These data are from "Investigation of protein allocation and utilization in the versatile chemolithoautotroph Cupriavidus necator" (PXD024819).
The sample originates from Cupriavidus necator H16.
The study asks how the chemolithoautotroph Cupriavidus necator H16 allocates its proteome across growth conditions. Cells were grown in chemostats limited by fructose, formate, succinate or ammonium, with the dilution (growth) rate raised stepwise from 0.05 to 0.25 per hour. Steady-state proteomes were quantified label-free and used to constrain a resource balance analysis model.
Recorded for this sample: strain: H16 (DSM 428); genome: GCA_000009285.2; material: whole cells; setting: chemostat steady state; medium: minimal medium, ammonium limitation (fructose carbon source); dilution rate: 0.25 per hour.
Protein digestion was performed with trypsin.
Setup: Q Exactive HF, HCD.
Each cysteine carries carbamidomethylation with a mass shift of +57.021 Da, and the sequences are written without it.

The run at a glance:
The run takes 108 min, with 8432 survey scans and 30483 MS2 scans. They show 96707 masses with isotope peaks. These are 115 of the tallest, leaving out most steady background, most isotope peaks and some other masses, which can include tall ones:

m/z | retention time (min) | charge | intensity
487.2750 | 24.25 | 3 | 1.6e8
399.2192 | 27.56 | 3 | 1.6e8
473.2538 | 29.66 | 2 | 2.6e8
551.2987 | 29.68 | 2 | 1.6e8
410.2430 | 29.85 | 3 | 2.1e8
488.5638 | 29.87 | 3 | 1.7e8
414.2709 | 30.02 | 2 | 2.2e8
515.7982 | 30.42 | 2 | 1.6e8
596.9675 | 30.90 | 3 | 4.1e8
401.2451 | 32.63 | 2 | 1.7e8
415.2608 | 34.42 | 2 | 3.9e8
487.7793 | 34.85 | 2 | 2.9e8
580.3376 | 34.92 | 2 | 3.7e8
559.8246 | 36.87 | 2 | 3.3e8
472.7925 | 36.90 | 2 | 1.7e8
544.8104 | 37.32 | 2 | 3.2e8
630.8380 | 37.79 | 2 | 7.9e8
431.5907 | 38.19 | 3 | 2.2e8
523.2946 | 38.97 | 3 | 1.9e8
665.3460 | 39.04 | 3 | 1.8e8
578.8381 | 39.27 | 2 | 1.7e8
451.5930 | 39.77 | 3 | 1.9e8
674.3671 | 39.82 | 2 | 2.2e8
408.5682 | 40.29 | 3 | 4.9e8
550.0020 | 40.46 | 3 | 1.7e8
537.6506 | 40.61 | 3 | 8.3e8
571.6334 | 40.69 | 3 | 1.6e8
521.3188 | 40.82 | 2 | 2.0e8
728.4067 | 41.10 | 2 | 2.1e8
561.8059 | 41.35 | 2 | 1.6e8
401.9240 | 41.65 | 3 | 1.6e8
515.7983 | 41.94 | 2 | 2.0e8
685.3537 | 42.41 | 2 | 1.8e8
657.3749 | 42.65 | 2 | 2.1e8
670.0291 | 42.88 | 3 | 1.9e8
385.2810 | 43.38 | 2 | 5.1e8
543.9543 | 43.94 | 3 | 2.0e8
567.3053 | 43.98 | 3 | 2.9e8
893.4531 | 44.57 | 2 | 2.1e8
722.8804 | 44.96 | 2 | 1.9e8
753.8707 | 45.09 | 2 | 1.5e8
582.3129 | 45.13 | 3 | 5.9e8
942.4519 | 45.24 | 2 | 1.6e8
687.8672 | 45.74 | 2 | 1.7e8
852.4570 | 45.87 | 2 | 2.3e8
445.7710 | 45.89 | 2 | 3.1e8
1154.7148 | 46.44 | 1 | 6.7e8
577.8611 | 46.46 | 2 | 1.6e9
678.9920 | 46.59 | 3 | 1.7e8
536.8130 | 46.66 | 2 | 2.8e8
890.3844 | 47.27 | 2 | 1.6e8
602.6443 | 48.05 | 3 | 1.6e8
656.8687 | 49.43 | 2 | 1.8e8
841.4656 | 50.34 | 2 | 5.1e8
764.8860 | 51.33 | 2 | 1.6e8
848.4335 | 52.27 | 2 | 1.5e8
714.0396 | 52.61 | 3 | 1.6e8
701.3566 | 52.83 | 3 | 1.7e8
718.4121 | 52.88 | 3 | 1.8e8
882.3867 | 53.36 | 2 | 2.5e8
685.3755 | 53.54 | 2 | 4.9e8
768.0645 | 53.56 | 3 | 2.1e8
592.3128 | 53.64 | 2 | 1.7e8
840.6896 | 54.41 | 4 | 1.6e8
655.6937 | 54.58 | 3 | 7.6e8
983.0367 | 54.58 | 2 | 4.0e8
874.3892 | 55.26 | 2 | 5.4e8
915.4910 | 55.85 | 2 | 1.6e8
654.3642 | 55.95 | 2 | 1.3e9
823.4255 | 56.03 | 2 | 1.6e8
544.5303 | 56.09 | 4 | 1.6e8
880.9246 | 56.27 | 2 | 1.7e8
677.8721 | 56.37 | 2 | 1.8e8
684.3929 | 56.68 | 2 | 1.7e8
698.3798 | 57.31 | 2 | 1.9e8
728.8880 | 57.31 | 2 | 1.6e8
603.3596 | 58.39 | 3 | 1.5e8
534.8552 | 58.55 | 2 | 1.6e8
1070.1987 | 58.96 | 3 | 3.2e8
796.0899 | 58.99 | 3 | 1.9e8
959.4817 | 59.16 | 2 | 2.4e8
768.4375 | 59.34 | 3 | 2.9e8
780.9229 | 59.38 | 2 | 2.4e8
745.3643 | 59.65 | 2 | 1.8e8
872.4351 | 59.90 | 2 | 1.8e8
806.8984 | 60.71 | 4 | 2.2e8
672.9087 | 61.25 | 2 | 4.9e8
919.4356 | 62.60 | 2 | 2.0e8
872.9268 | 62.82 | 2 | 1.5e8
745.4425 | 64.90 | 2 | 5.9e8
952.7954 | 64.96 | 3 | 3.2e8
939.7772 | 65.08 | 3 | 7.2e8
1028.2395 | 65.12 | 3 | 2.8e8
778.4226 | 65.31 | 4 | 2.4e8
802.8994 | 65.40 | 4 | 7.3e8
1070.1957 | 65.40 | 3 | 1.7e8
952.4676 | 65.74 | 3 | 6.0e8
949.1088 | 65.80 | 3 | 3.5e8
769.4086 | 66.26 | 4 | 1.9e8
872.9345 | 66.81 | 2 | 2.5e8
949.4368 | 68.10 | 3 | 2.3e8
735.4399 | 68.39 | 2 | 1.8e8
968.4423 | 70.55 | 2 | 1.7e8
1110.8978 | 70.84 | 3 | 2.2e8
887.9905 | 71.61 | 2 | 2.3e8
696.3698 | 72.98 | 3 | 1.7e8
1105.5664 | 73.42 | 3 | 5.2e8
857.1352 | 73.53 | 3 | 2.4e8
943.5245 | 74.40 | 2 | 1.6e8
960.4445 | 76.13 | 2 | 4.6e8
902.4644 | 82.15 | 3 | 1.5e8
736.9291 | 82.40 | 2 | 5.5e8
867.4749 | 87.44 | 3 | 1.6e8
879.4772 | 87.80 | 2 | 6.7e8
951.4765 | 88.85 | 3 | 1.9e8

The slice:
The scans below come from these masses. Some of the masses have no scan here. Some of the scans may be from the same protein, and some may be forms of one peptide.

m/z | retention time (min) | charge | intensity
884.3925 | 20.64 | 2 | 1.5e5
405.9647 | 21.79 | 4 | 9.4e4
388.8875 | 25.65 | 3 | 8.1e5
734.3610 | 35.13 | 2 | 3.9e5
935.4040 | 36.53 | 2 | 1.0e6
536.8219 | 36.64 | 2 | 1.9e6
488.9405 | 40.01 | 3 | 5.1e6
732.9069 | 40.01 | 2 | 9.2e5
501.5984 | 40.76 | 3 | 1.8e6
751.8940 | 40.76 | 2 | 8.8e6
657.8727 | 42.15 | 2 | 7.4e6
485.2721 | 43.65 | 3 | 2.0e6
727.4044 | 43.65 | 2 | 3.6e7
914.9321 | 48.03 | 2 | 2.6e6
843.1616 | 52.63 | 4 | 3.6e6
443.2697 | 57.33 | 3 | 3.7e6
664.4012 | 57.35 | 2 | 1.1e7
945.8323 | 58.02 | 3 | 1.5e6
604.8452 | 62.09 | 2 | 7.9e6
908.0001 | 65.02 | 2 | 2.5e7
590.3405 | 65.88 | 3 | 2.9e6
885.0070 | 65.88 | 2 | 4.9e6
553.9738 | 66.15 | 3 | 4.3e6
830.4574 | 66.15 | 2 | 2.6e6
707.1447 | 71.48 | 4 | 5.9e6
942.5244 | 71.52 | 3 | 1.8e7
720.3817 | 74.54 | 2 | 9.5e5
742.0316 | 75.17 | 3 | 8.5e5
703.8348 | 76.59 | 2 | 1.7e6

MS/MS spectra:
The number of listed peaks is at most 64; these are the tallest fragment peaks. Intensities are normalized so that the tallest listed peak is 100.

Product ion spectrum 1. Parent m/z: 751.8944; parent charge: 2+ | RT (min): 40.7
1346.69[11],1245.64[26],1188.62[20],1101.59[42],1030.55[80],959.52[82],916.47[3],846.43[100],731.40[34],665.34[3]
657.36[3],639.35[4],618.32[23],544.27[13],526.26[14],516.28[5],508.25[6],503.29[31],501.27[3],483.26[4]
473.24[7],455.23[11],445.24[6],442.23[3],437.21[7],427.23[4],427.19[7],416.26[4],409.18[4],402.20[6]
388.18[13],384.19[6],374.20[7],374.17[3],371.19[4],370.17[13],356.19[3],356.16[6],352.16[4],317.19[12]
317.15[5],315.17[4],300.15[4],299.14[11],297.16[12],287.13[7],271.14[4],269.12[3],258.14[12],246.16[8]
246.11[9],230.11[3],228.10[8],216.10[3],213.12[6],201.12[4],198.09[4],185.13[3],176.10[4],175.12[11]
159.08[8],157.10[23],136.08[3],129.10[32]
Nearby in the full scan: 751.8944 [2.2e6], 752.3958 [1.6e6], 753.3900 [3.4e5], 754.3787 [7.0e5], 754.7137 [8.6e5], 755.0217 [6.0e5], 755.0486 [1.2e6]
Fragment assignments: 175.12 (y1+), 246.16 (y2+), 317.19 (y3+), 416.26 (y4+), 503.29 (y5+), 618.32 (y6+), 731.40 (y7+), 846.43 (y8+), 959.52 (y9+), 1030.55 (y10+), 1101.59 (y11+), 1188.62 (y12+), 1245.64 (y13+), 1346.69 (y14+), 157.10 (b2+), 258.14 (b3+), 315.17 (b4+), 402.20 (b5+), 473.24 (b6+), 544.27 (b7+), 657.36 (b8+), 665.34 (y14-NH3++), 297.16 (b4-H2O+), 384.19 (b5-H2O+), 455.23 (b6-H2O+), 526.26 (b7-H2O+), 639.35 (b8-H2O+), 129.10 (a2+), 374.20 (a5+), 445.24 (a6+), 516.28 (a7+), 159.08 (TG internal), 185.13 (AI internal), 198.09 (GSA-H2O internal), 201.12 (VT internal), 216.10 (GSA internal), 228.10 (TGS-H2O internal), 230.11 (SAA internal), 246.11 (TGS internal), 287.13 (GSAA internal), 300.15 (AID internal), 317.15 (TGSA internal), 371.19 (AAID internal)
Likeliest peptide: GVTGSAAIDLDSVAAR
Match confidence: 99%
Not ruled out: none found
Protein: Tryptophan synthase alpha chain (trpA, Q0K8H7)

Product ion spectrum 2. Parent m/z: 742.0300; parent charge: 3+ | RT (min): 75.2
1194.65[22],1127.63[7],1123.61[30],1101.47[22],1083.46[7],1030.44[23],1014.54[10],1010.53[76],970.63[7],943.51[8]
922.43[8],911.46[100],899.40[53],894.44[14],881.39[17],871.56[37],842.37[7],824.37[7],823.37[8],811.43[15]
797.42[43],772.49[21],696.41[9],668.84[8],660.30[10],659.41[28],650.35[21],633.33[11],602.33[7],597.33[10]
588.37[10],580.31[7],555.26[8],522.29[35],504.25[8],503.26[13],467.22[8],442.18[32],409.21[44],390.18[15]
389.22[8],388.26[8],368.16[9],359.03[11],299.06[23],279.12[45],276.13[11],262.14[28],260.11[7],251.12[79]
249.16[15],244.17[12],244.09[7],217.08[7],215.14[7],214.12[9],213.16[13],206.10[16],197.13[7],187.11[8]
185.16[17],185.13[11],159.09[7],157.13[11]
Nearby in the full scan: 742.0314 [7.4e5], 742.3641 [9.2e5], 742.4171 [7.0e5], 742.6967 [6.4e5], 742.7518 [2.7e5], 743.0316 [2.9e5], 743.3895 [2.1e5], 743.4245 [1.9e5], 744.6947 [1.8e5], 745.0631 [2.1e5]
Fragment assignments: 262.14 (y2+), 409.21 (y3+), 522.29 (y4+), 650.35 (y5+), 797.42 (y6+), 911.46 (y7+), 1010.53 (y8+), 1123.61 (y9+), 1194.65 (y10+), 279.12 (b2+), 442.18 (b3+), 555.26 (b4+), 842.37 (b7+), 899.40 (b8+), 1030.44 (b9+), 1101.47 (b10+), 633.33 (y5-NH3+), 894.44 (y7-NH3+), 824.37 (b7-H2O+), 881.39 (b8-H2O+), 1083.46 (b10-H2O+), 251.12 (a2+), 157.13 (AL-CO internal), 185.13 (AL internal), 185.16 (LV-CO internal), 197.13 (IT-H2O internal), 213.16 (LV internal), 214.12 (VN internal), 215.14 (IT internal), 217.08 (TD internal), 244.09 (DAG internal), 260.11 (AGM internal), 276.13 (FQ internal), 389.22 (FQL internal), 390.18 (NFQ internal), 503.26 (NFQL internal), 504.25 (QLFD internal)
Likeliest peptide: MFYITDAGMALVNFQLFDK
Match confidence: 99%
Not ruled out: none found
Protein: Uncharacterized protein (H16_A2510, Q0K8S3)

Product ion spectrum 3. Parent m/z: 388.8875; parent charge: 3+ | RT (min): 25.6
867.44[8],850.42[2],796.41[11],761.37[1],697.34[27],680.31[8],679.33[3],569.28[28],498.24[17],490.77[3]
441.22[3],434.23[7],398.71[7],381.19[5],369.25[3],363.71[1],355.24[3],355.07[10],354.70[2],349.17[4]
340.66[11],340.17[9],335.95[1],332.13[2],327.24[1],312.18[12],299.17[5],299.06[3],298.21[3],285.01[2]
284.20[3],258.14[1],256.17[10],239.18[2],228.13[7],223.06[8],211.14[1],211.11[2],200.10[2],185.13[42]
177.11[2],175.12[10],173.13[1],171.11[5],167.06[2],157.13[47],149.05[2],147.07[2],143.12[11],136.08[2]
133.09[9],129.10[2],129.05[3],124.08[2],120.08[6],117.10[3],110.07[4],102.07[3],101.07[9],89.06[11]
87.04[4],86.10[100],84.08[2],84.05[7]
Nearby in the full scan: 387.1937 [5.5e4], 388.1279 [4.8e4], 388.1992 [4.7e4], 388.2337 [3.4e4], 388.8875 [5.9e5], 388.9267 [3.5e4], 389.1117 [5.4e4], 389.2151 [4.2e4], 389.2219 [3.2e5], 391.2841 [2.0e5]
Fragment assignments: 175.12 (y1+), 312.18 (y2+), 441.22 (y3+), 498.24 (y4+), 569.28 (y5+), 697.34 (y6+), 349.17 (y6++), 796.41 (y7+), 398.71 (y7++), 867.44 (y8+), 434.23 (y8++), 490.77 (y9++), 185.13 (b2+), 298.21 (b3+), 369.25 (b4+), 679.33 (y6-H2O+), 680.31 (y6-NH3+), 340.17 (y6-H2O++), 340.66 (y6-NH3++), 850.42 (y8-NH3+), 157.13 (a2+), 143.12 (AV-CO internal), 171.11 (AV internal), 200.10 (QA internal), 228.13 (VQ internal), 256.17 (ALA internal), 284.20 (LAV internal), 299.17 (AVQ internal), 355.24 (ALAV internal), 84.05 (Imm-E-H2O), 86.10 (Imm-L/I), 101.07 (Imm-Q), 110.07 (Imm-H)
Likeliest peptide: LALAVQAGEHR
Match confidence: 99%
Not ruled out: none found
Protein: Copper homeostasis membrane protein CopD (copD, A0AAE6DJV5)

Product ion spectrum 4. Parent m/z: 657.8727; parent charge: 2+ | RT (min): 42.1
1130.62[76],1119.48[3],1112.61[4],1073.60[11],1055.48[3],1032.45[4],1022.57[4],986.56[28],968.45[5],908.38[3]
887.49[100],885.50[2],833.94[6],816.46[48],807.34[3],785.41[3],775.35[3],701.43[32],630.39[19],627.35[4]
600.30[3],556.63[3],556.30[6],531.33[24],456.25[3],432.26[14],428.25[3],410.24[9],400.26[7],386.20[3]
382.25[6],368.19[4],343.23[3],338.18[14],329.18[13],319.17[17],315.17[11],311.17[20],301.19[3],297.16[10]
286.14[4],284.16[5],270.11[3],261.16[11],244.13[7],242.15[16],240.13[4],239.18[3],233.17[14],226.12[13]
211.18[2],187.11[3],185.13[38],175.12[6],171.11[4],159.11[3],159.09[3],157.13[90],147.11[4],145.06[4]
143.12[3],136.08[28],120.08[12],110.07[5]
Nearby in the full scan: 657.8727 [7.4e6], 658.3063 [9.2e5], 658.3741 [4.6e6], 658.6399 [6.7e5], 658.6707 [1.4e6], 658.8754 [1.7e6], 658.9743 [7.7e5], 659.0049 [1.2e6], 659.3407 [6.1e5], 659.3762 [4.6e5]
Fragment assignments: 175.12 (y1+), 319.17 (y3+), 432.26 (y4+), 531.33 (y5+), 630.39 (y6+), 701.43 (y7+), 816.46 (y8+), 887.49 (y9+), 986.56 (y10+), 1073.60 (y11+), 1130.62 (y12+), 185.13 (b2+), 242.15 (b3+), 329.18 (b4+), 428.25 (b5+), 1112.61 (y12-H2O+), 311.17 (b4-H2O+), 410.24 (b5-H2O+), 157.13 (a2+), 301.19 (a4+), 400.26 (a5+), 143.12 (IG-CO internal), 145.06 (GS internal), 159.11 (SV-CO internal), 171.11 (IG internal), 187.11 (SV internal), 226.12 (GSV-H2O internal), 244.13 (GSV internal), 286.14 (VAD internal), 315.17 (GSVA internal)
Likeliest peptide: AIGSVADAVVIGSR
Match confidence: 99%
Not ruled out: none found
Protein: Tryptophan synthase alpha chain (trpA, Q0K8H7)

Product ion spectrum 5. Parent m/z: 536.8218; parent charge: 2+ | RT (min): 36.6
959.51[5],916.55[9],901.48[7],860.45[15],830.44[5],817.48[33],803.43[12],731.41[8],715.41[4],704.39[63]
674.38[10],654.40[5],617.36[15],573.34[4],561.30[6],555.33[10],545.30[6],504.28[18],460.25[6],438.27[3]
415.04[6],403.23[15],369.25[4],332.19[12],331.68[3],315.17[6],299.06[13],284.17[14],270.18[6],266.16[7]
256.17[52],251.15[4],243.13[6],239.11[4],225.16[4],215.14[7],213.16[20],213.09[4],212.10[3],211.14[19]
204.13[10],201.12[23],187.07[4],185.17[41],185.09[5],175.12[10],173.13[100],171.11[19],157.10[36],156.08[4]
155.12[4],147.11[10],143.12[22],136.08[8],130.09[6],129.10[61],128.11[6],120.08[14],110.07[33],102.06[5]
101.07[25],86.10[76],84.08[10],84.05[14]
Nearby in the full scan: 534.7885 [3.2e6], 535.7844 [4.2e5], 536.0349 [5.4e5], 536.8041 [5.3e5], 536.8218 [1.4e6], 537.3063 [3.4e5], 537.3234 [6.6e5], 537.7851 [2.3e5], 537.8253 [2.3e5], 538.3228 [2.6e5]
Fragment assignments: 147.11 (y1+), 204.13 (y2+), 332.19 (y3+), 403.23 (y4+), 504.28 (y5+), 617.36 (y6+), 704.39 (y7+), 817.48 (y8+), 916.55 (y9+), 157.10 (b2+), 256.17 (b3+), 369.25 (b4+), 130.09 (y1-NH3+), 315.17 (y3-NH3+), 438.27 (b5-H2O+), 129.10 (a2+), 173.13 (LS-CO internal), 185.17 (VL-CO internal), 201.12 (LS internal), 213.16 (VL internal), 215.14 (LT internal), 84.05 (Imm-Q-NH3), 84.08 (Imm-K-NH3), 86.10 (Imm-L/I), 101.07 (Imm-Q)
Likeliest peptide: GVVLSLTAQGK
Match confidence: 99%
Not ruled out: none found
Protein: MarR family transcriptional regulator (H16_B2559, Q0JY33)

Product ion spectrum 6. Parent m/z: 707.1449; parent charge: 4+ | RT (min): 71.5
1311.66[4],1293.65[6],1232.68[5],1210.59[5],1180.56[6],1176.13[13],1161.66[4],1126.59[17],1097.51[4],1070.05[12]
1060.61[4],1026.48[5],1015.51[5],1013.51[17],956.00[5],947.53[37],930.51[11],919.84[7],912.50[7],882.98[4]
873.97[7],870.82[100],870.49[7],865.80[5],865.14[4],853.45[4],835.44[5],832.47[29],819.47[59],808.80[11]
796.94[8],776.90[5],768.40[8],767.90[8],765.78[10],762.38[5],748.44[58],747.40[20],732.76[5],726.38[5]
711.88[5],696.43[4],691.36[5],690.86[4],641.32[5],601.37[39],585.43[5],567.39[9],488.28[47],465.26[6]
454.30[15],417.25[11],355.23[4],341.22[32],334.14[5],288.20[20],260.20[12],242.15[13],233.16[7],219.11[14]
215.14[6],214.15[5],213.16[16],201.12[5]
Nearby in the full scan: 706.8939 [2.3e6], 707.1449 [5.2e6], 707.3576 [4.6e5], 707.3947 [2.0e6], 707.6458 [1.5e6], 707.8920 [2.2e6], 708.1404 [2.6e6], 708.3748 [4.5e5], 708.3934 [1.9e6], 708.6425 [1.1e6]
Fragment assignments: 288.20 (y2+), 417.25 (y3+), 488.28 (y4+), 601.37 (y5+), 748.44 (y6+), 819.47 (y7+), 947.53 (y8+), 1060.61 (y9+), 1161.66 (y10+), 213.16 (b2+), 341.22 (b3+), 454.30 (b4+), 567.39 (b5+), 696.43 (b6+), 912.50 (b8+), 711.88 (b12++), 747.40 (b13++), 796.94 (b14++), 882.98 (b16++), 930.51 (y8-NH3+), 465.26 (y8-H2O++), 873.97 (b16-H2O++), 214.15 (QL-CO internal), 215.14 (TL internal), 219.11 (AF internal), 242.15 (QL internal), 355.23 (QLL internal)
Likeliest peptide: LVQLLEDTPREQAVATLQAFIAEIR selected as M+1
Match confidence: 99%
Not ruled out: none found
Protein: Tryptophan synthase alpha chain (trpA, Q0K8H7)

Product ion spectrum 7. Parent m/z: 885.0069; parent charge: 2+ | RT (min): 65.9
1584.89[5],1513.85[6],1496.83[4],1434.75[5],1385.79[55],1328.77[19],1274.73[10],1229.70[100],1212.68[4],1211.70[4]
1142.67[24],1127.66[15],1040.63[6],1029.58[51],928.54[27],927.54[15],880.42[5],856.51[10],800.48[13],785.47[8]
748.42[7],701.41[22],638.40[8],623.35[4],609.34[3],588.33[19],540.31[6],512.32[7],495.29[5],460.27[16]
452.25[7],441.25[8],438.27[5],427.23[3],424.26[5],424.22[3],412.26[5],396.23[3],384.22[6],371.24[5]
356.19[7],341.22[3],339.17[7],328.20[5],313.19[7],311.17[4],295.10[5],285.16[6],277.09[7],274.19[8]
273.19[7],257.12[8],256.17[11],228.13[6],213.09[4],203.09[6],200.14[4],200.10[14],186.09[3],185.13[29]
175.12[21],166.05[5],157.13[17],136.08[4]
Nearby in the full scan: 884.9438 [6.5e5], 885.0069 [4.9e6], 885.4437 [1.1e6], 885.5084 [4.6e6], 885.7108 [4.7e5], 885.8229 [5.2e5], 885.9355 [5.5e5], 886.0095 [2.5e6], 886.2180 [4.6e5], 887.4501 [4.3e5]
Fragment assignments: 175.12 (y1+), 274.19 (y2+), 460.27 (y3+), 588.33 (y4+), 701.41 (y5+), 800.48 (y6+), 928.54 (y7+), 1029.58 (y8+), 1142.67 (y9+), 1229.70 (y10+), 1328.77 (y11+), 1385.79 (y12+), 1513.85 (y13+), 1584.89 (y14+), 185.13 (b2+), 256.17 (b3+), 384.22 (b4+), 441.25 (b5+), 540.31 (b6+), 1211.70 (y10-H2O+), 1212.68 (y10-NH3+), 1496.83 (y13-NH3+), 748.42 (y13-H2O++), 424.22 (b5-NH3+), 609.34 (b7-H2O+), 157.13 (a2+), 512.32 (a6+), 186.09 (QG internal), 200.10 (AQ internal), 200.14 (QV-CO internal), 228.13 (QV internal), 257.12 (AQG internal), 285.16 (QGV internal), 313.19 (LAQ internal), 341.22 (QVL internal), 356.19 (AQGV internal)
Likeliest peptide: ALAQGVSLTQVLQWVR
Match confidence: 99%
Not ruled out: none found
Protein: Tryptophan synthase alpha chain (trpA, Q0K8H7)

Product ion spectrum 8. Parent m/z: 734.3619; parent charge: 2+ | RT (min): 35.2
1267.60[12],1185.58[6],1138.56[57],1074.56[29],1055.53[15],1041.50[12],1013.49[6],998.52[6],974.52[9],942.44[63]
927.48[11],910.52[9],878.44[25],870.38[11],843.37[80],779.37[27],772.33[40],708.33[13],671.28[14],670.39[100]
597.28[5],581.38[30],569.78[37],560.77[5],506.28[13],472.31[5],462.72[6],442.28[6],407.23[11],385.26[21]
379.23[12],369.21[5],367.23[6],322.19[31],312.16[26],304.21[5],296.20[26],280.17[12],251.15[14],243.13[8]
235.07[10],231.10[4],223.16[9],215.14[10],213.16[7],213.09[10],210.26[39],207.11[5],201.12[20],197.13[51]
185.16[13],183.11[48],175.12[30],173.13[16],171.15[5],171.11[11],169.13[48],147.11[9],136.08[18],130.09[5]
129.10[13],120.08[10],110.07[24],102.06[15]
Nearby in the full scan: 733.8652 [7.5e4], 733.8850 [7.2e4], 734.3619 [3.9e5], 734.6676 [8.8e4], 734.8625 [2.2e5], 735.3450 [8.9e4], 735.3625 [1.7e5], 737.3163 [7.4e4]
Fragment assignments: 175.12 (y1+), 322.19 (y2+), 671.28 (y5+), 772.33 (y6+), 843.37 (y7+), 942.44 (y8+), 1041.50 (y9+), 1138.56 (y10+), 569.78 (y10++), 1267.60 (y11+), 201.12 (b2+), 708.33 (y6-CH4SO+), 779.37 (y7-CH4SO+), 878.44 (y8-CH4SO+), 462.72 (y8-H2O++), 1074.56 (y10-CH4SO+), 560.77 (y10-H2O++), 183.11 (b2-H2O+), 312.16 (b3-H2O+), 1013.49 (b10-H2O+), 173.13 (a2+), 169.13 (PV-CO internal), 171.11 (VA internal), 197.13 (PV internal), 213.09 (TE-H2O internal), 231.10 (TE internal), 235.07 (SM(ox) internal), 296.20 (PVV internal), 367.23 (PVVA internal), 102.06 (Imm-E), 120.08 (Imm-F)
Likeliest peptide: VTEPVVATSM(ox)DFR
Match confidence: 99%
Not ruled out: none found
Protein: Succinylglutamate desuccinylase (H16_A0092, Q0KFH7)

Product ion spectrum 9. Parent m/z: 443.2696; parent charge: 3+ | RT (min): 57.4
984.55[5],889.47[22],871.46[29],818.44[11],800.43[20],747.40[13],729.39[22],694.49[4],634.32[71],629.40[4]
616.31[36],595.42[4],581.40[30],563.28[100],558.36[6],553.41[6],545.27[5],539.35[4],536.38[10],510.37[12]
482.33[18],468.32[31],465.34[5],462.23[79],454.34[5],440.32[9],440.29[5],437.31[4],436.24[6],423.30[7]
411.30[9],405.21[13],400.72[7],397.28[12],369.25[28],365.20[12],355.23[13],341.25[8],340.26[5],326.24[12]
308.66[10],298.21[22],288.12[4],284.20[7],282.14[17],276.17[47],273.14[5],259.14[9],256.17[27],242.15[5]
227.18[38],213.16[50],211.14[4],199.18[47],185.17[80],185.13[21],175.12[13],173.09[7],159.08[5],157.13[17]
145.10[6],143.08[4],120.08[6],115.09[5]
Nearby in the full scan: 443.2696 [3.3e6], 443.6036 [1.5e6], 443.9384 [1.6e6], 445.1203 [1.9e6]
Fragment assignments: 175.12 (y1+), 276.17 (y2+), 405.21 (y3+), 462.23 (y4+), 563.28 (y5+), 282.14 (y5++), 634.32 (y6+), 747.40 (y7+), 818.44 (y8+), 889.47 (y9+), 213.16 (b2+), 326.24 (b3+), 510.37 (b5+), 581.40 (b6+), 694.49 (b7+), 259.14 (y2-NH3+), 545.27 (y5-H2O+), 273.14 (y5-H2O++), 616.31 (y6-H2O+), 308.66 (y6-H2O++), 729.39 (y7-H2O+), 365.20 (y7-H2O++), 800.43 (y8-H2O+), 400.72 (y8-H2O++), 871.46 (y9-H2O+), 436.24 (y9-H2O++), 984.55 (y10-H2O+), 185.17 (a2+), 115.09 (AA-CO internal), 143.08 (AA internal), 145.10 (AT-CO internal), 157.13 (LA-CO internal), 159.08 (TG internal), 173.09 (AT internal), 185.13 (LA internal), 199.18 (LL-CO internal), 227.18 (LL internal), 256.17 (LAA internal), 288.12 (TGE internal), 298.21 (LLA internal), 340.26 (LLL internal), 369.25 (LLAA internal), 411.30 (LLLA internal)
Likeliest peptide: VLLLAALATGETR
Match confidence: 99%
Not ruled out: none found
Protein: 3-phosphoshikimate 1-carboxyvinyltransferase (aroA, Q0KDH9)

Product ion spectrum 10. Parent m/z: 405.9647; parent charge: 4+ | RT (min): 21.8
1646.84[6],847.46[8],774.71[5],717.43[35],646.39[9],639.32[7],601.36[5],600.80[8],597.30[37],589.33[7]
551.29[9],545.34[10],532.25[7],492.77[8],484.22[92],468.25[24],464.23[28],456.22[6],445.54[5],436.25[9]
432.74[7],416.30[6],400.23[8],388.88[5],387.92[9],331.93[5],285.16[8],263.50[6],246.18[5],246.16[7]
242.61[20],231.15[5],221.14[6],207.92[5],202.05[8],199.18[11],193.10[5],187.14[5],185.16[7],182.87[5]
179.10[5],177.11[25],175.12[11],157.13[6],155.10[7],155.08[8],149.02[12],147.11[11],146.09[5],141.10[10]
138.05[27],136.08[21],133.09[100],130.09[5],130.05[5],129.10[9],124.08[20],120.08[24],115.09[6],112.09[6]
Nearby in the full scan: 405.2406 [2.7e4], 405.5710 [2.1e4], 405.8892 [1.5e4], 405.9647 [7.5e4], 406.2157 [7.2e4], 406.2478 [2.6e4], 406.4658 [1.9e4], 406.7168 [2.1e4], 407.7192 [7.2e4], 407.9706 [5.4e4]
Fragment assignments: 147.11 (y1+), 416.30 (y3+), 545.34 (y4+), 646.39 (y5+), 717.43 (y6+), 432.74 (y7++), 468.25 (y8++), 129.10 (y1-H2O+), 436.25 (y8-CH4SO++), 484.22 (b4-H2O+), 242.61 (b4-H2O++), 597.30 (b5-H2O+), 112.09 (Imm-R-NH3)
Likeliest peptide: ETDRIAAM(ox)ATELRK
Match confidence: 99%
Not ruled out: none found
Protein: 3-phosphoshikimate 1-carboxyvinyltransferase (aroA, Q0KDH9)

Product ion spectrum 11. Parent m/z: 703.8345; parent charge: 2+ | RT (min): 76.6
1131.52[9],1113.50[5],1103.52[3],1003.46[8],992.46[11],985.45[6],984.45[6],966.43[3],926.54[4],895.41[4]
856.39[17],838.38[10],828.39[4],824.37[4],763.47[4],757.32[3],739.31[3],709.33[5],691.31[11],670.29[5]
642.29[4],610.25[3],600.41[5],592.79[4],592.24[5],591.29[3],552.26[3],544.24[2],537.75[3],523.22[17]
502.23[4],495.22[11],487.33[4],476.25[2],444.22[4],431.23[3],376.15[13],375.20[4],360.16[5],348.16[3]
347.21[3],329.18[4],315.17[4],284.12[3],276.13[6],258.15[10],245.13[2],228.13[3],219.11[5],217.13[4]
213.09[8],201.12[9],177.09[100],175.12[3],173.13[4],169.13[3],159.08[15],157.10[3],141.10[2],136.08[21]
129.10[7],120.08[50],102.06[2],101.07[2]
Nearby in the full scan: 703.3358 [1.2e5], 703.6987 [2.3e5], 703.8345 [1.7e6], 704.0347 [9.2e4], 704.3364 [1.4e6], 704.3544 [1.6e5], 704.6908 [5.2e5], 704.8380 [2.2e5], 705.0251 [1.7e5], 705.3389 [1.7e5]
Fragment assignments: 177.09 (y2+), 245.13 (b2+), 360.16 (b3+), 523.22 (b4+), 670.29 (b5+), 757.32 (b6+), 856.39 (b7+), 1003.46 (b8+), 1131.52 (b10+), 159.08 (y2-H2O+), 258.15 (y3-H2O+), 315.17 (y4-H2O+), 739.31 (b6-H2O+), 838.38 (b7-H2O+), 985.45 (b8-H2O+), 1113.50 (b10-H2O+), 217.13 (a2+), 495.22 (a4+), 642.29 (a5+), 828.39 (a7+), 1103.52 (a10+), 129.10 (GV-CO internal), 157.10 (GV internal), 173.13 (VT-CO internal), 201.12 (VT internal), 213.09 (PD internal), 219.11 (FA internal), 228.13 (AGV internal), 276.13 (FAG internal), 329.18 (AGVT internal), 375.20 (VFAG internal), 376.15 (PDY internal), 610.25 (PDYFS internal), 120.08 (Imm-F), 136.08 (Imm-Y)
Likeliest peptide: FPDYFSVFAGVTG
Match confidence: 99%
Not ruled out: none found
Protein: 3-phosphoshikimate 1-carboxyvinyltransferase (aroA, Q0KDH9)

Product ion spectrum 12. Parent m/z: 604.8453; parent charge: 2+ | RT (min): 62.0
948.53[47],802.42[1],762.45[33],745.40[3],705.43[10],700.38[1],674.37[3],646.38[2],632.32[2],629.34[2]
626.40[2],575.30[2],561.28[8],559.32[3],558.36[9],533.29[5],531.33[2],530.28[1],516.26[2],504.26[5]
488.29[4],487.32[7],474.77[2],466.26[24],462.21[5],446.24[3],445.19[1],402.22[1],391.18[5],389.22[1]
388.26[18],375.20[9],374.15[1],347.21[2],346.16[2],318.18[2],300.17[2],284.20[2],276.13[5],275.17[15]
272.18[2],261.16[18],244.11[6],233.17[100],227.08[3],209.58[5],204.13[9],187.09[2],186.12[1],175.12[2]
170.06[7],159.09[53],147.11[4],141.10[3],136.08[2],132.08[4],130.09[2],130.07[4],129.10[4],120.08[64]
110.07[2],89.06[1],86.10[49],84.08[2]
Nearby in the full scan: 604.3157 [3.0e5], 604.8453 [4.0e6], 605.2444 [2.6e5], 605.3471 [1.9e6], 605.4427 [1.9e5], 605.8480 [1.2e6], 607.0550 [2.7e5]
Fragment assignments: 147.11 (y1+), 204.13 (y2+), 275.17 (y3+), 388.26 (y4+), 487.32 (y5+), 558.36 (y6+), 705.43 (y7+), 762.45 (y8+), 948.53 (y9+), 474.77 (y9++), 261.16 (b2+), 504.26 (b4+), 129.10 (y1-H2O+), 130.09 (y1-NH3+), 186.12 (y2-H2O+), 466.26 (y9-NH3++), 233.17 (a2+), 244.11 (WG internal), 272.18 (IW-CO internal), 276.13 (GFA internal), 284.20 (AVI internal), 300.17 (IW internal), 318.18 (FAV internal), 375.20 (GFAV internal), 391.18 (WGF internal), 462.21 (WGFA internal), 84.08 (Imm-K-NH3), 86.10 (Imm-L/I), 120.08 (Imm-F), 159.09 (Imm-W)
Likeliest peptide: FIWGFAVIAGK
Match confidence: 99%
Not ruled out: none found
Protein: Uncharacterized protein (H16_A2510, Q0K8S3)

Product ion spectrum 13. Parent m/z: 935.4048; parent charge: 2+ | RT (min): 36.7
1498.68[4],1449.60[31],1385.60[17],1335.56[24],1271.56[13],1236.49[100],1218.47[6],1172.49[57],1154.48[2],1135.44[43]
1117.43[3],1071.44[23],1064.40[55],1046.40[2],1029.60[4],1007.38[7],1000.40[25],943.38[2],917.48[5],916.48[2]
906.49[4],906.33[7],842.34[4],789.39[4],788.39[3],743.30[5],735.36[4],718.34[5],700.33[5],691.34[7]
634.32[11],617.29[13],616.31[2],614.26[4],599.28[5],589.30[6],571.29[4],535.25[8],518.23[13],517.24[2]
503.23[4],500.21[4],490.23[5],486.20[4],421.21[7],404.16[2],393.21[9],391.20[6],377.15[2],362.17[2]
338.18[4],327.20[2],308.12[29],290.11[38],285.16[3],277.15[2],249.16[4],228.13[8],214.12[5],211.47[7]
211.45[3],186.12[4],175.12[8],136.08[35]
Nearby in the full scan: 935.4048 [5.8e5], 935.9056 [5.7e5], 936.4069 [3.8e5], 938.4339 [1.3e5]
Fragment assignments: -
Likeliest peptide: none found

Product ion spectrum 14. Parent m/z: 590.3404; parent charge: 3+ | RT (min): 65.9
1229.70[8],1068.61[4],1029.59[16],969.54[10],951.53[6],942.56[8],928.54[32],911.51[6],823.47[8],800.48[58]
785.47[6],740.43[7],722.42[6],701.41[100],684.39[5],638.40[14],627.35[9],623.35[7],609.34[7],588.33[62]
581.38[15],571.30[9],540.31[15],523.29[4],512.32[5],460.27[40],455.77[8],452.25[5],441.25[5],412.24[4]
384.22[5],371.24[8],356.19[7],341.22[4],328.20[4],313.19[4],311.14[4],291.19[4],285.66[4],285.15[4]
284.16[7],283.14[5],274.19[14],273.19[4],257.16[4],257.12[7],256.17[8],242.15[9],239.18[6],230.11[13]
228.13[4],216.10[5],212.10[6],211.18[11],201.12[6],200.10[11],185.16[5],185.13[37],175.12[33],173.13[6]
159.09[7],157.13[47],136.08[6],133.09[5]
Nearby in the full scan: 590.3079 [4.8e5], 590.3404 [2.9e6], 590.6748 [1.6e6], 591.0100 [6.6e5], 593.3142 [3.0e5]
Same neutral mass as scan 7, in a different charge state and at about the same time. The peaks in common include scan 7's y2+, y3+, y4+, y5+, y6+, y7+, y8+ and y10+.
Fragment assignments: 175.12 (y1+), 274.19 (y2+), 460.27 (y3+), 588.33 (y4+), 701.41 (y5+), 800.48 (y6+), 928.54 (y7+), 1029.59 (y8+), 1229.70 (y10+), 185.13 (b2+), 256.17 (b3+), 384.22 (b4+), 441.25 (b5+), 540.31 (b6+), 627.35 (b7+), 740.43 (b8+), 969.54 (b10+), 1068.61 (b11+), 257.16 (y2-NH3+), 571.30 (y4-NH3+), 684.39 (y5-NH3+), 911.51 (y7-NH3+), 523.29 (b6-NH3+), 609.34 (b7-H2O+), 722.42 (b8-H2O+), 823.47 (b9-H2O+), 951.53 (b10-H2O+), 157.13 (a2+), 512.32 (a6+), 173.13 (SL-CO internal), 200.10 (AQ internal), 201.12 (SL internal), 212.10 (TQ-H2O internal), 228.13 (QV internal), 230.11 (TQ internal), 242.15 (LQ internal), 257.12 (AQG internal), 285.15 (QGV internal), 313.19 (LAQ internal), 341.22 (QVL internal), 356.19 (AQGV internal), 159.09 (Imm-W)
Likeliest peptide: ALAQGVSLTQVLQWVR
Match confidence: 99%
Not ruled out: none found
Protein: Tryptophan synthase alpha chain (trpA, Q0K8H7)

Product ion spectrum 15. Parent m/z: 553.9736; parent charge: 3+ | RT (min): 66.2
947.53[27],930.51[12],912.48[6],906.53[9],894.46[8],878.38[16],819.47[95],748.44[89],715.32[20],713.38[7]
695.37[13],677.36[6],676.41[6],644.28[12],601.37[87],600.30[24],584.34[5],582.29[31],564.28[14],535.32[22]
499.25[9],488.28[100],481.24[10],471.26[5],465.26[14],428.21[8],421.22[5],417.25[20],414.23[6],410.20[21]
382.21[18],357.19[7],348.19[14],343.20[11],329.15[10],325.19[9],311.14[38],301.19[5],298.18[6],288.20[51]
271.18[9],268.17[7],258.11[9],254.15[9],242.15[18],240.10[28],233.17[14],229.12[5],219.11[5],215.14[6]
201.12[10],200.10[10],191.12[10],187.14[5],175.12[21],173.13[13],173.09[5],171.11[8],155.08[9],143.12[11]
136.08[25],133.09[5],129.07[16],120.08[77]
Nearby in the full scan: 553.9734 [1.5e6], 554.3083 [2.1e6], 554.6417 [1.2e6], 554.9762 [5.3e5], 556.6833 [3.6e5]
Fragment assignments: 175.12 (y1+), 288.20 (y2+), 417.25 (y3+), 488.28 (y4+), 601.37 (y5+), 301.19 (y5++), 748.44 (y6+), 819.47 (y7+), 947.53 (y8+), 258.11 (b2+), 329.15 (b3+), 428.21 (b4+), 499.25 (b5+), 600.30 (b6+), 713.38 (b7+), 912.48 (b9+), 271.18 (y2-NH3+), 471.26 (y4-NH3+), 584.34 (y5-NH3+), 930.51 (y8-NH3+), 465.26 (y8-H2O++), 240.10 (b2-H2O+), 311.14 (b3-H2O+), 410.20 (b4-H2O+), 481.24 (b5-H2O+), 582.29 (b6-H2O+), 695.37 (b7-H2O+), 894.46 (b9-H2O+), 143.12 (AV-CO internal), 155.08 (AT-H2O internal), 171.11 (AV internal), 173.09 (AT internal), 187.14 (TL-CO internal), 191.12 (AF-CO internal), 200.10 (QA internal), 215.14 (TL internal), 219.11 (AF internal), 242.15 (LQ internal), 325.19 (TLQ-H2O internal), 343.20 (TLQ internal), 414.23 (ATLQ internal), 120.08 (Imm-F)
Likeliest peptide: EQAVATLQAFIAEIR
Match confidence: 99%
Not ruled out: none found
Protein: Tryptophan synthase alpha chain (trpA, Q0K8H7)

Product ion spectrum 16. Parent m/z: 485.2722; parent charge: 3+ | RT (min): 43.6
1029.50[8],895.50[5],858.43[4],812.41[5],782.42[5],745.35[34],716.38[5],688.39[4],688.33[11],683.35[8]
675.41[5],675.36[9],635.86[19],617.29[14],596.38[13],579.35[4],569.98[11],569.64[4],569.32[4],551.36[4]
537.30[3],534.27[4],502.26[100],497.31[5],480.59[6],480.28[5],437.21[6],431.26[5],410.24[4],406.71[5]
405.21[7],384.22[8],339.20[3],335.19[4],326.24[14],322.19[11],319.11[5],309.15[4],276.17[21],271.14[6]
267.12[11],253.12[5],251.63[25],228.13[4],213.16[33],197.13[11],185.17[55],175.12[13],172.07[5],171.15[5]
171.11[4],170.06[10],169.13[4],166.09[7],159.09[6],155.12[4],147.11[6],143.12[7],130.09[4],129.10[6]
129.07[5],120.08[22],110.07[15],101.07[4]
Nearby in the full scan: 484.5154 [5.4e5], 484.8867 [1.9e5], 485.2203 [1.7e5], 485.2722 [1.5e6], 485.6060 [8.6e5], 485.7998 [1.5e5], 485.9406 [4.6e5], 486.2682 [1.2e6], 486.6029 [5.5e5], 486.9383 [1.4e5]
Fragment assignments: 175.12 (y1+), 276.17 (y2+), 405.21 (y3+), 502.26 (y4+), 251.63 (y4++), 617.29 (y5+), 309.15 (y5++), 688.33 (y6+), 745.35 (y7+), 858.43 (y8+), 1029.50 (y10+), 213.16 (b2+), 326.24 (b3+), 596.38 (b6+), 579.35 (b6-NH3+), 185.17 (a2+), 101.07 (GA-CO internal), 129.07 (GA internal), 143.12 (LG-CO internal), 171.11 (LG internal), 172.07 (GN internal), 228.13 (NL internal), 271.14 (VGN internal), 384.22 (LVGN internal)
Likeliest peptide: VILVGNLGADPETR
Match confidence: 99%
Not ruled out: none found
Protein: Single-stranded DNA-binding protein (ssb, A0A367PKY3)

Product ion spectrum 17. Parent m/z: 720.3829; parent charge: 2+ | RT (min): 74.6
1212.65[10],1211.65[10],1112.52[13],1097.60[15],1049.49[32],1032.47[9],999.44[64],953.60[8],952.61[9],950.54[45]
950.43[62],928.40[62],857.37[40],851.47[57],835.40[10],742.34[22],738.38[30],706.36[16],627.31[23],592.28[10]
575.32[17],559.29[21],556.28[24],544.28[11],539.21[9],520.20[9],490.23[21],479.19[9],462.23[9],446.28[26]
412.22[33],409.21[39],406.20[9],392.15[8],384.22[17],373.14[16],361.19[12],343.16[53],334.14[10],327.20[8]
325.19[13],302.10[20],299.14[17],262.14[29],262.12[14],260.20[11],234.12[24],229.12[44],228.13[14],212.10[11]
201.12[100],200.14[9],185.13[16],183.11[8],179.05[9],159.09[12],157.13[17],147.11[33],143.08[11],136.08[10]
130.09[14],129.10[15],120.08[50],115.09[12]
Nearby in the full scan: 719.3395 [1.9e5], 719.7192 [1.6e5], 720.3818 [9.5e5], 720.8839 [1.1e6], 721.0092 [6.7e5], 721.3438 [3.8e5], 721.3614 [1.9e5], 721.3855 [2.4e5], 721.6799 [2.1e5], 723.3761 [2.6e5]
Fragment assignments: 147.11 (y1+), 260.20 (y2+), 446.28 (y3+), 575.32 (y4+), 738.38 (y5+), 851.47 (y6+), 950.54 (y7+), 1097.60 (y8+), 1211.65 (y9+), 229.12 (b2+), 343.16 (b3+), 490.23 (b4+), 129.10 (y1-H2O+), 130.09 (y1-NH3+), 201.12 (a2+), 462.23 (a4+), 361.19 (NFV internal), 406.20 (LYE internal), 479.19 (YEW internal), 592.28 (LYEW internal), 120.08 (Imm-F), 136.08 (Imm-Y), 159.09 (Imm-W), 1212.65 (y9+ M+1)
Likeliest peptide: DLNFVLYEWLK
Match confidence: 99%
Not ruled out: none found
Protein: Acyl-CoA dehydrogenase (H16_A1530, Q0KBF9)
Likely also present: SPNIFFEDVLAADDAFFDK (3+, m/z 721.01): 262.14 (y2+), 299.14 (b3+), 409.21 (y3+), 412.22 (b4+), 556.28 (y4+), 559.29 (b5+), 627.31 (y5+), 706.36 (b6+), 742.34 (y6+), 835.40 (b7+), 857.37 (y7+), 928.40 (y8+), 950.43 (b8+), 999.44 (y9+), 1049.49 (b9+), 1112.52 (y10+)

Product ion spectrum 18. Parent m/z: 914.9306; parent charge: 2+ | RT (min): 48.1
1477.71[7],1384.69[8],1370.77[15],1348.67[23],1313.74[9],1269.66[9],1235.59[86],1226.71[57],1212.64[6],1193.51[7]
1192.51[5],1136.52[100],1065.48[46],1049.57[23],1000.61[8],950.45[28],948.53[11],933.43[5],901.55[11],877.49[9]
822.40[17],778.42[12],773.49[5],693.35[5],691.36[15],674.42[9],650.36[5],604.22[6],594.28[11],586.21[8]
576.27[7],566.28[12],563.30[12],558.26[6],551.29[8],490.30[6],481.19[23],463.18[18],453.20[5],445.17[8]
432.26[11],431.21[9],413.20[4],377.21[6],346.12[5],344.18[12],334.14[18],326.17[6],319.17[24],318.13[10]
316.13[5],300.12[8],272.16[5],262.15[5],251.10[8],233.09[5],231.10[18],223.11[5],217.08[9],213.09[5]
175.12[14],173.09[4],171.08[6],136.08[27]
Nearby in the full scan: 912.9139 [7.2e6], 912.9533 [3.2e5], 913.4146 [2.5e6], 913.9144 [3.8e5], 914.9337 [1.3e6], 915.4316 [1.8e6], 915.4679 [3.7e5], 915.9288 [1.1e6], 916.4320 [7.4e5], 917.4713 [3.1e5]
Fragment assignments: 175.12 (y1+), 262.15 (y2+), 319.17 (y3+), 432.26 (y4+), 563.30 (y5+), 691.36 (y6+), 822.40 (y7+), 950.45 (y8+), 1065.48 (y9+), 1136.52 (y10+), 1235.59 (y11+), 1348.67 (y12+), 1477.71 (y13+), 251.10 (b2+), 481.19 (b4+), 594.28 (b5+), 693.35 (b6+), 933.43 (y8-NH3+), 233.09 (b2-H2O+), 334.14 (b3-H2O+), 463.18 (b4-H2O+), 576.27 (b5-H2O+), 223.11 (a2+), 453.20 (a4+), 566.28 (a5+), 213.09 (TE-H2O internal), 231.10 (TE internal), 300.12 (STE-H2O internal), 318.13 (STE internal), 326.17 (TEI-H2O internal), 344.18 (TEI internal), 431.21 (STEI internal), 136.08 (Imm-Y)
Likeliest peptide: YSTEIVADQMQMLGSR
Match confidence: 99%
Not ruled out: none found
Protein: Single-stranded DNA-binding protein (ssb, A0A367PKY3)
Likely also present: TDETDGYTAVQVTFGAR (2+, m/z 915.92): 217.08 (b2+), 346.12 (b3+), 551.29 (y5+), 650.36 (y6+), 778.42 (y7+), 877.49 (y8+), 948.53 (y9+), 1049.57 (y10+), 1212.64 (y11+), 1269.66 (y12+), 1384.69 (y13+)

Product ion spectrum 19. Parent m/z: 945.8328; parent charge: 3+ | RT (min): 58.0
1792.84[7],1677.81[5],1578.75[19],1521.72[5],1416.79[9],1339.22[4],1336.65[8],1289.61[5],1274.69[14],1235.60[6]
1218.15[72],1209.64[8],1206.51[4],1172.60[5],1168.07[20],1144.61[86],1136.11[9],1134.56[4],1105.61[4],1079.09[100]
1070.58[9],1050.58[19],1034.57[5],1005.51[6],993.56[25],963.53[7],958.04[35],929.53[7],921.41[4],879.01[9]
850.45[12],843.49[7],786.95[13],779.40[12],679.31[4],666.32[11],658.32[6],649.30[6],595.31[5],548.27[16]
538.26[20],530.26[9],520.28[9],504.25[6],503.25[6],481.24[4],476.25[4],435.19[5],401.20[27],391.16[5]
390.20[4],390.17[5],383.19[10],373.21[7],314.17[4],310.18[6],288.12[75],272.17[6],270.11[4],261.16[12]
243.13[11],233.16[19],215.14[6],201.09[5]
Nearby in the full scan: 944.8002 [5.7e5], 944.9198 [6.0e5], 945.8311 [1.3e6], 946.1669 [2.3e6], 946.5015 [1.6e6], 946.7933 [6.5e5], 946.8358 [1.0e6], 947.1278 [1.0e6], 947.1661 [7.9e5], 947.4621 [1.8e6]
Fragment assignments: 310.18 (y2+), 481.24 (y4+), 538.26 (y5+), 666.32 (y6+), 779.40 (y7+), 850.45 (y8+), 963.53 (y9+), 1034.57 (y10+), 1105.61 (y11+), 1416.79 (y14+), 786.95 (y15++), 843.49 (y16++), 879.01 (y17++), 929.53 (y18++), 958.04 (y19++), 993.56 (y20++), 1050.58 (y21++), 1079.09 (y22++), 1144.61 (y23++), 1218.15 (y24++), 1274.69 (y25++), 1339.22 (y26++), 288.12 (b3+), 401.20 (b4+), 548.27 (b5+), 679.31 (b6+), 921.41 (b9+), 649.30 (y6-NH3+), 595.31 (y12-NH3++), 1070.58 (y22-NH3++), 1136.11 (y23-NH3++), 1209.64 (y24-NH3++), 270.11 (b3-H2O+), 383.19 (b4-H2O+), 530.26 (b5-H2O+), 373.21 (a4+), 520.28 (a5+), 201.09 (AE internal), 215.14 (LT internal), 233.16 (LF-CO internal), 243.13 (EL internal), 261.16 (LF internal), 314.17 (AEL internal), 390.20 (ELF internal)
Likeliest peptide: SAELFMGNAGTAIRPLTAALALQGGNYK
Match confidence: 99%
Not ruled out: none found
Protein: 3-phosphoshikimate 1-carboxyvinyltransferase (aroA, Q0KDH9)

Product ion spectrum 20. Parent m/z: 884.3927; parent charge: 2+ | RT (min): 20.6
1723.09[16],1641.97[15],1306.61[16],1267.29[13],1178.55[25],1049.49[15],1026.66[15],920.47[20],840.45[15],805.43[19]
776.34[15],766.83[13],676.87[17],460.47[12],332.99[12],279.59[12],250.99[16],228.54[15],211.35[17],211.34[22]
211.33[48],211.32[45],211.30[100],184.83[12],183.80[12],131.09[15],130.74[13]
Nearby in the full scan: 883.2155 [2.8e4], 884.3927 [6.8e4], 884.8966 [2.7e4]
Fragment assignments: 805.43 (b8+), 920.47 (b9+), 1049.49 (b10+), 1178.55 (b11+), 1306.61 (b13+), 766.83 (b15-H2O++)
Likeliest peptide: LVAHAGQQDEEGAEDAGA
Match confidence: 90%
Not ruled out: none found
Protein: MarR family transcriptional regulator (H16_B2559, Q0JY33)

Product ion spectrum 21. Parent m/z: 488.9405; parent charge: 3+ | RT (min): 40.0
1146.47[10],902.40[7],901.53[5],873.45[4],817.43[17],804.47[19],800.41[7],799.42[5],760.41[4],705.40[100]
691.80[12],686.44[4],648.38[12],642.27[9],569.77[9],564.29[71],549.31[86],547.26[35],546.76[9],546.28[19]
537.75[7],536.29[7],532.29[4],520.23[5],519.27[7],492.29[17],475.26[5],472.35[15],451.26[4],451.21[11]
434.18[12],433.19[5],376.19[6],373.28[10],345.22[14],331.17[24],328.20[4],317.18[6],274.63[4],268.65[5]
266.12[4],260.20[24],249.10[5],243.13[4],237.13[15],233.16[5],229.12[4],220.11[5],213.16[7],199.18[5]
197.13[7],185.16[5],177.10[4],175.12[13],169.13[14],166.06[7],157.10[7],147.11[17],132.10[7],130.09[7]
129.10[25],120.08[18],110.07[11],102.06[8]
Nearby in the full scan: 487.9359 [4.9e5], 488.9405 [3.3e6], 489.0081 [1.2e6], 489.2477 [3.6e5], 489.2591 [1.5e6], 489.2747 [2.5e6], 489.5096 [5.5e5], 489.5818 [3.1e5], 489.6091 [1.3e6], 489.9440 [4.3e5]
Fragment assignments: 175.12 (y1+), 345.22 (y3+), 492.29 (y4+), 549.31 (y5+), 648.38 (y6+), 705.40 (y7+), 804.47 (y8+), 901.53 (y9+), 451.26 (y9++), 266.12 (b2+), 451.21 (b4+), 564.29 (b5+), 331.17 (b6++), 760.41 (b7+), 817.43 (b8+), 328.20 (y3-NH3+), 475.26 (y4-NH3+), 532.29 (y5-NH3+), 249.10 (b2-NH3+), 433.19 (b4-H2O+), 434.18 (b4-NH3+), 546.28 (b5-H2O+), 547.26 (b5-NH3+), 799.42 (b8-H2O+), 800.41 (b8-NH3+), 536.29 (a5+), 129.10 (VG-CO internal), 157.10 (VG internal), 169.13 (PV-CO internal), 197.13 (PV internal), 110.07 (Imm-H), 120.08 (Imm-F)
Likeliest peptide: QHANLPVGVGFGIR
Match confidence: 99%
Not ruled out: none found
Protein: Tryptophan synthase alpha chain (trpA, Q0K8H7)

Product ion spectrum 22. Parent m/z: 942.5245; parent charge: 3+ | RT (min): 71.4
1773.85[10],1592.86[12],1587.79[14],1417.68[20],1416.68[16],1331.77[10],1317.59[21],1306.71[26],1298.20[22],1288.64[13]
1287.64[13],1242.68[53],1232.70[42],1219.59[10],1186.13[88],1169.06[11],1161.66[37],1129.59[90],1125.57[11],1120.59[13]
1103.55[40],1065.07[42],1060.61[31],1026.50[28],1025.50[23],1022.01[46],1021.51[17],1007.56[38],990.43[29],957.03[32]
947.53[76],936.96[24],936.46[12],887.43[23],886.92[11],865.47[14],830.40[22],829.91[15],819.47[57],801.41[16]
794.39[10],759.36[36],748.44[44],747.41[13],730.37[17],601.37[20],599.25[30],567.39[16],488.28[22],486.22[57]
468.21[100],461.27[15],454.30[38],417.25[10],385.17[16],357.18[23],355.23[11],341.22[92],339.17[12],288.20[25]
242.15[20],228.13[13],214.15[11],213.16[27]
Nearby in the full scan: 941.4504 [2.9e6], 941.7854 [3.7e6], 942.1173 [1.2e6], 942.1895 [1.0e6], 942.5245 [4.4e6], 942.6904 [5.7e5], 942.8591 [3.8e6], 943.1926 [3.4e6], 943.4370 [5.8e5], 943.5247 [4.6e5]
Fragment assignments: 288.20 (y2+), 417.25 (y3+), 488.28 (y4+), 601.37 (y5+), 748.44 (y6+), 819.47 (y7+), 947.53 (y8+), 1060.61 (y9+), 1161.66 (y10+), 1232.70 (y11+), 1331.77 (y12+), 957.03 (y17++), 1007.56 (y18++), 1065.07 (y19++), 1129.59 (y20++), 1186.13 (y21++), 1242.68 (y22++), 1306.71 (y23++), 213.16 (b2+), 341.22 (b3+), 454.30 (b4+), 567.39 (b5+), 747.41 (b13++), 1592.86 (b14+), 1120.59 (y20-H2O++), 1298.20 (y23-NH3++), 214.15 (QL-CO internal), 228.13 (VQ internal), 242.15 (QL internal), 355.23 (QLL internal)
Likeliest peptide: LVQLLEDTPREQAVATLQAFIAEIR selected as M+1
Match confidence: 99%
Not ruled out: none found
Protein: Tryptophan synthase alpha chain (trpA, Q0K8H7)

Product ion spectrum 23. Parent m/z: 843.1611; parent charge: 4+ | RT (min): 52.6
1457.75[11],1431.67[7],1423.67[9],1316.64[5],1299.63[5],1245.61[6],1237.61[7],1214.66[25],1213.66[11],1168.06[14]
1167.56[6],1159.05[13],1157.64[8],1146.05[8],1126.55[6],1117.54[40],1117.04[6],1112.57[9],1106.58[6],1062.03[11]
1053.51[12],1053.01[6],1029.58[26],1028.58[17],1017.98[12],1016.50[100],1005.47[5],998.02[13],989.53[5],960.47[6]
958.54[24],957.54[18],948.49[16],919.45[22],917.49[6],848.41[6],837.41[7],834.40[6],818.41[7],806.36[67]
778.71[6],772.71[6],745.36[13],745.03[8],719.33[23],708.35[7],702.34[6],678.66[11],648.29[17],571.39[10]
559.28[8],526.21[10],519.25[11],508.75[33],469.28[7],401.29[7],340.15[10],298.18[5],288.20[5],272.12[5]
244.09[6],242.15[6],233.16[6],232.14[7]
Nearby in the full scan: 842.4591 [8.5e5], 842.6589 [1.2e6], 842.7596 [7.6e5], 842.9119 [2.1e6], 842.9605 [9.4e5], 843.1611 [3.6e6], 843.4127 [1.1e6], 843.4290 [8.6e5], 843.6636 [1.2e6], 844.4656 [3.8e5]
Fragment assignments: -
Likeliest peptide: no peptide assigned

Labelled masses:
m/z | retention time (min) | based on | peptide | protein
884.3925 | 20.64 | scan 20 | LVAHAGQQDEEGAEDAGA | MarR family transcriptional regulator (Q0JY33)
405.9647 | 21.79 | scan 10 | ETDRIAAM(ox)ATELRK | aroA
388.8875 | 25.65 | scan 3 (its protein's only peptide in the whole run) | LALAVQAGEHR | copD (rests on one peptide)
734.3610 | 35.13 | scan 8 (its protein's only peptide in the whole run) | VTEPVVATSM(ox)DFR | Succinylglutamate desuccinylase (Q0KFH7) (rests on one peptide)
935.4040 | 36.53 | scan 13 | unknown | -
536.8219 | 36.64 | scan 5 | GVVLSLTAQGK | MarR family transcriptional regulator (Q0JY33)
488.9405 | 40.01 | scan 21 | QHANLPVGVGFGIR | trpA
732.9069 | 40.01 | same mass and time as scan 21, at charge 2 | QHANLPVGVGFGIR | trpA
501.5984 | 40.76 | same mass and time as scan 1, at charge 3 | GVTGSAAIDLDSVAAR | trpA
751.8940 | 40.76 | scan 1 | GVTGSAAIDLDSVAAR | trpA
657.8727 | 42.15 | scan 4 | AIGSVADAVVIGSR | trpA
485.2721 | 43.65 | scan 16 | VILVGNLGADPETR | ssb
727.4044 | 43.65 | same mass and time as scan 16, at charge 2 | VILVGNLGADPETR | ssb
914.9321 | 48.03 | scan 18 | YSTEIVADQMQMLGSR | ssb
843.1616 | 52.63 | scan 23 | unknown | -
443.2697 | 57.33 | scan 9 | VLLLAALATGETR | aroA
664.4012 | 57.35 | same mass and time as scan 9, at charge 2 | VLLLAALATGETR | aroA
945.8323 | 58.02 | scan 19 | SAELFMGNAGTAIRPLTAALALQGGNYK | aroA
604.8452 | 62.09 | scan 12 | FIWGFAVIAGK | Uncharacterized protein (Q0K8S3)
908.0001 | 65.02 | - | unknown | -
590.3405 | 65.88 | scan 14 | ALAQGVSLTQVLQWVR | trpA
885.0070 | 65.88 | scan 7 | ALAQGVSLTQVLQWVR | trpA
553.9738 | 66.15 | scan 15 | EQAVATLQAFIAEIR | trpA
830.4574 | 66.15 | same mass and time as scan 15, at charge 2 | EQAVATLQAFIAEIR | trpA
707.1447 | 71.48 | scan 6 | LVQLLEDTPREQAVATLQAFIAEIR selected as M+1 | trpA
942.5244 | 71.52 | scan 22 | LVQLLEDTPREQAVATLQAFIAEIR selected as M+1 | trpA
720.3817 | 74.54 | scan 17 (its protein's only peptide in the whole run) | DLNFVLYEWLK | Acyl-CoA dehydrogenase (Q0KBF9) (rests on one peptide)
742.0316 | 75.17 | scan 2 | MFYITDAGMALVNFQLFDK | Uncharacterized protein (Q0K8S3)
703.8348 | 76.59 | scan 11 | FPDYFSVFAGVTG | aroA

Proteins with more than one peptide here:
- Scans 1, 4, 6, 7, 14, 15, 21 and 22: 6 peptides of Tryptophan synthase alpha chain (trpA, Q0K8H7). These scans cover residues 71-86, 181-196, 202-215 and 222-260 of its 265 residues.
- Scans 2 and 12: 2 peptides of Uncharacterized protein (H16_A2510, Q0K8S3). These scans cover residues 15-25 and 77-95 of its 125 residues.
- Scans 5 and 20: 2 peptides of MarR family transcriptional regulator (H16_B2559, Q0JY33). These scans cover residues 93-103 and 139-156 of its 156 residues.
- Scans 9, 10, 11 and 19: 4 peptides of 3-phosphoshikimate 1-carboxyvinyltransferase (aroA, Q0KDH9). These scans cover residues 28-40, 84-111, 348-361 and 422-434 of its 434 residues.
- Scans 16 and 18: 2 peptides of Single-stranded DNA-binding protein (ssb, A0A367PKY3). These scans cover residues 7-20 and 96-111 of its 185 residues.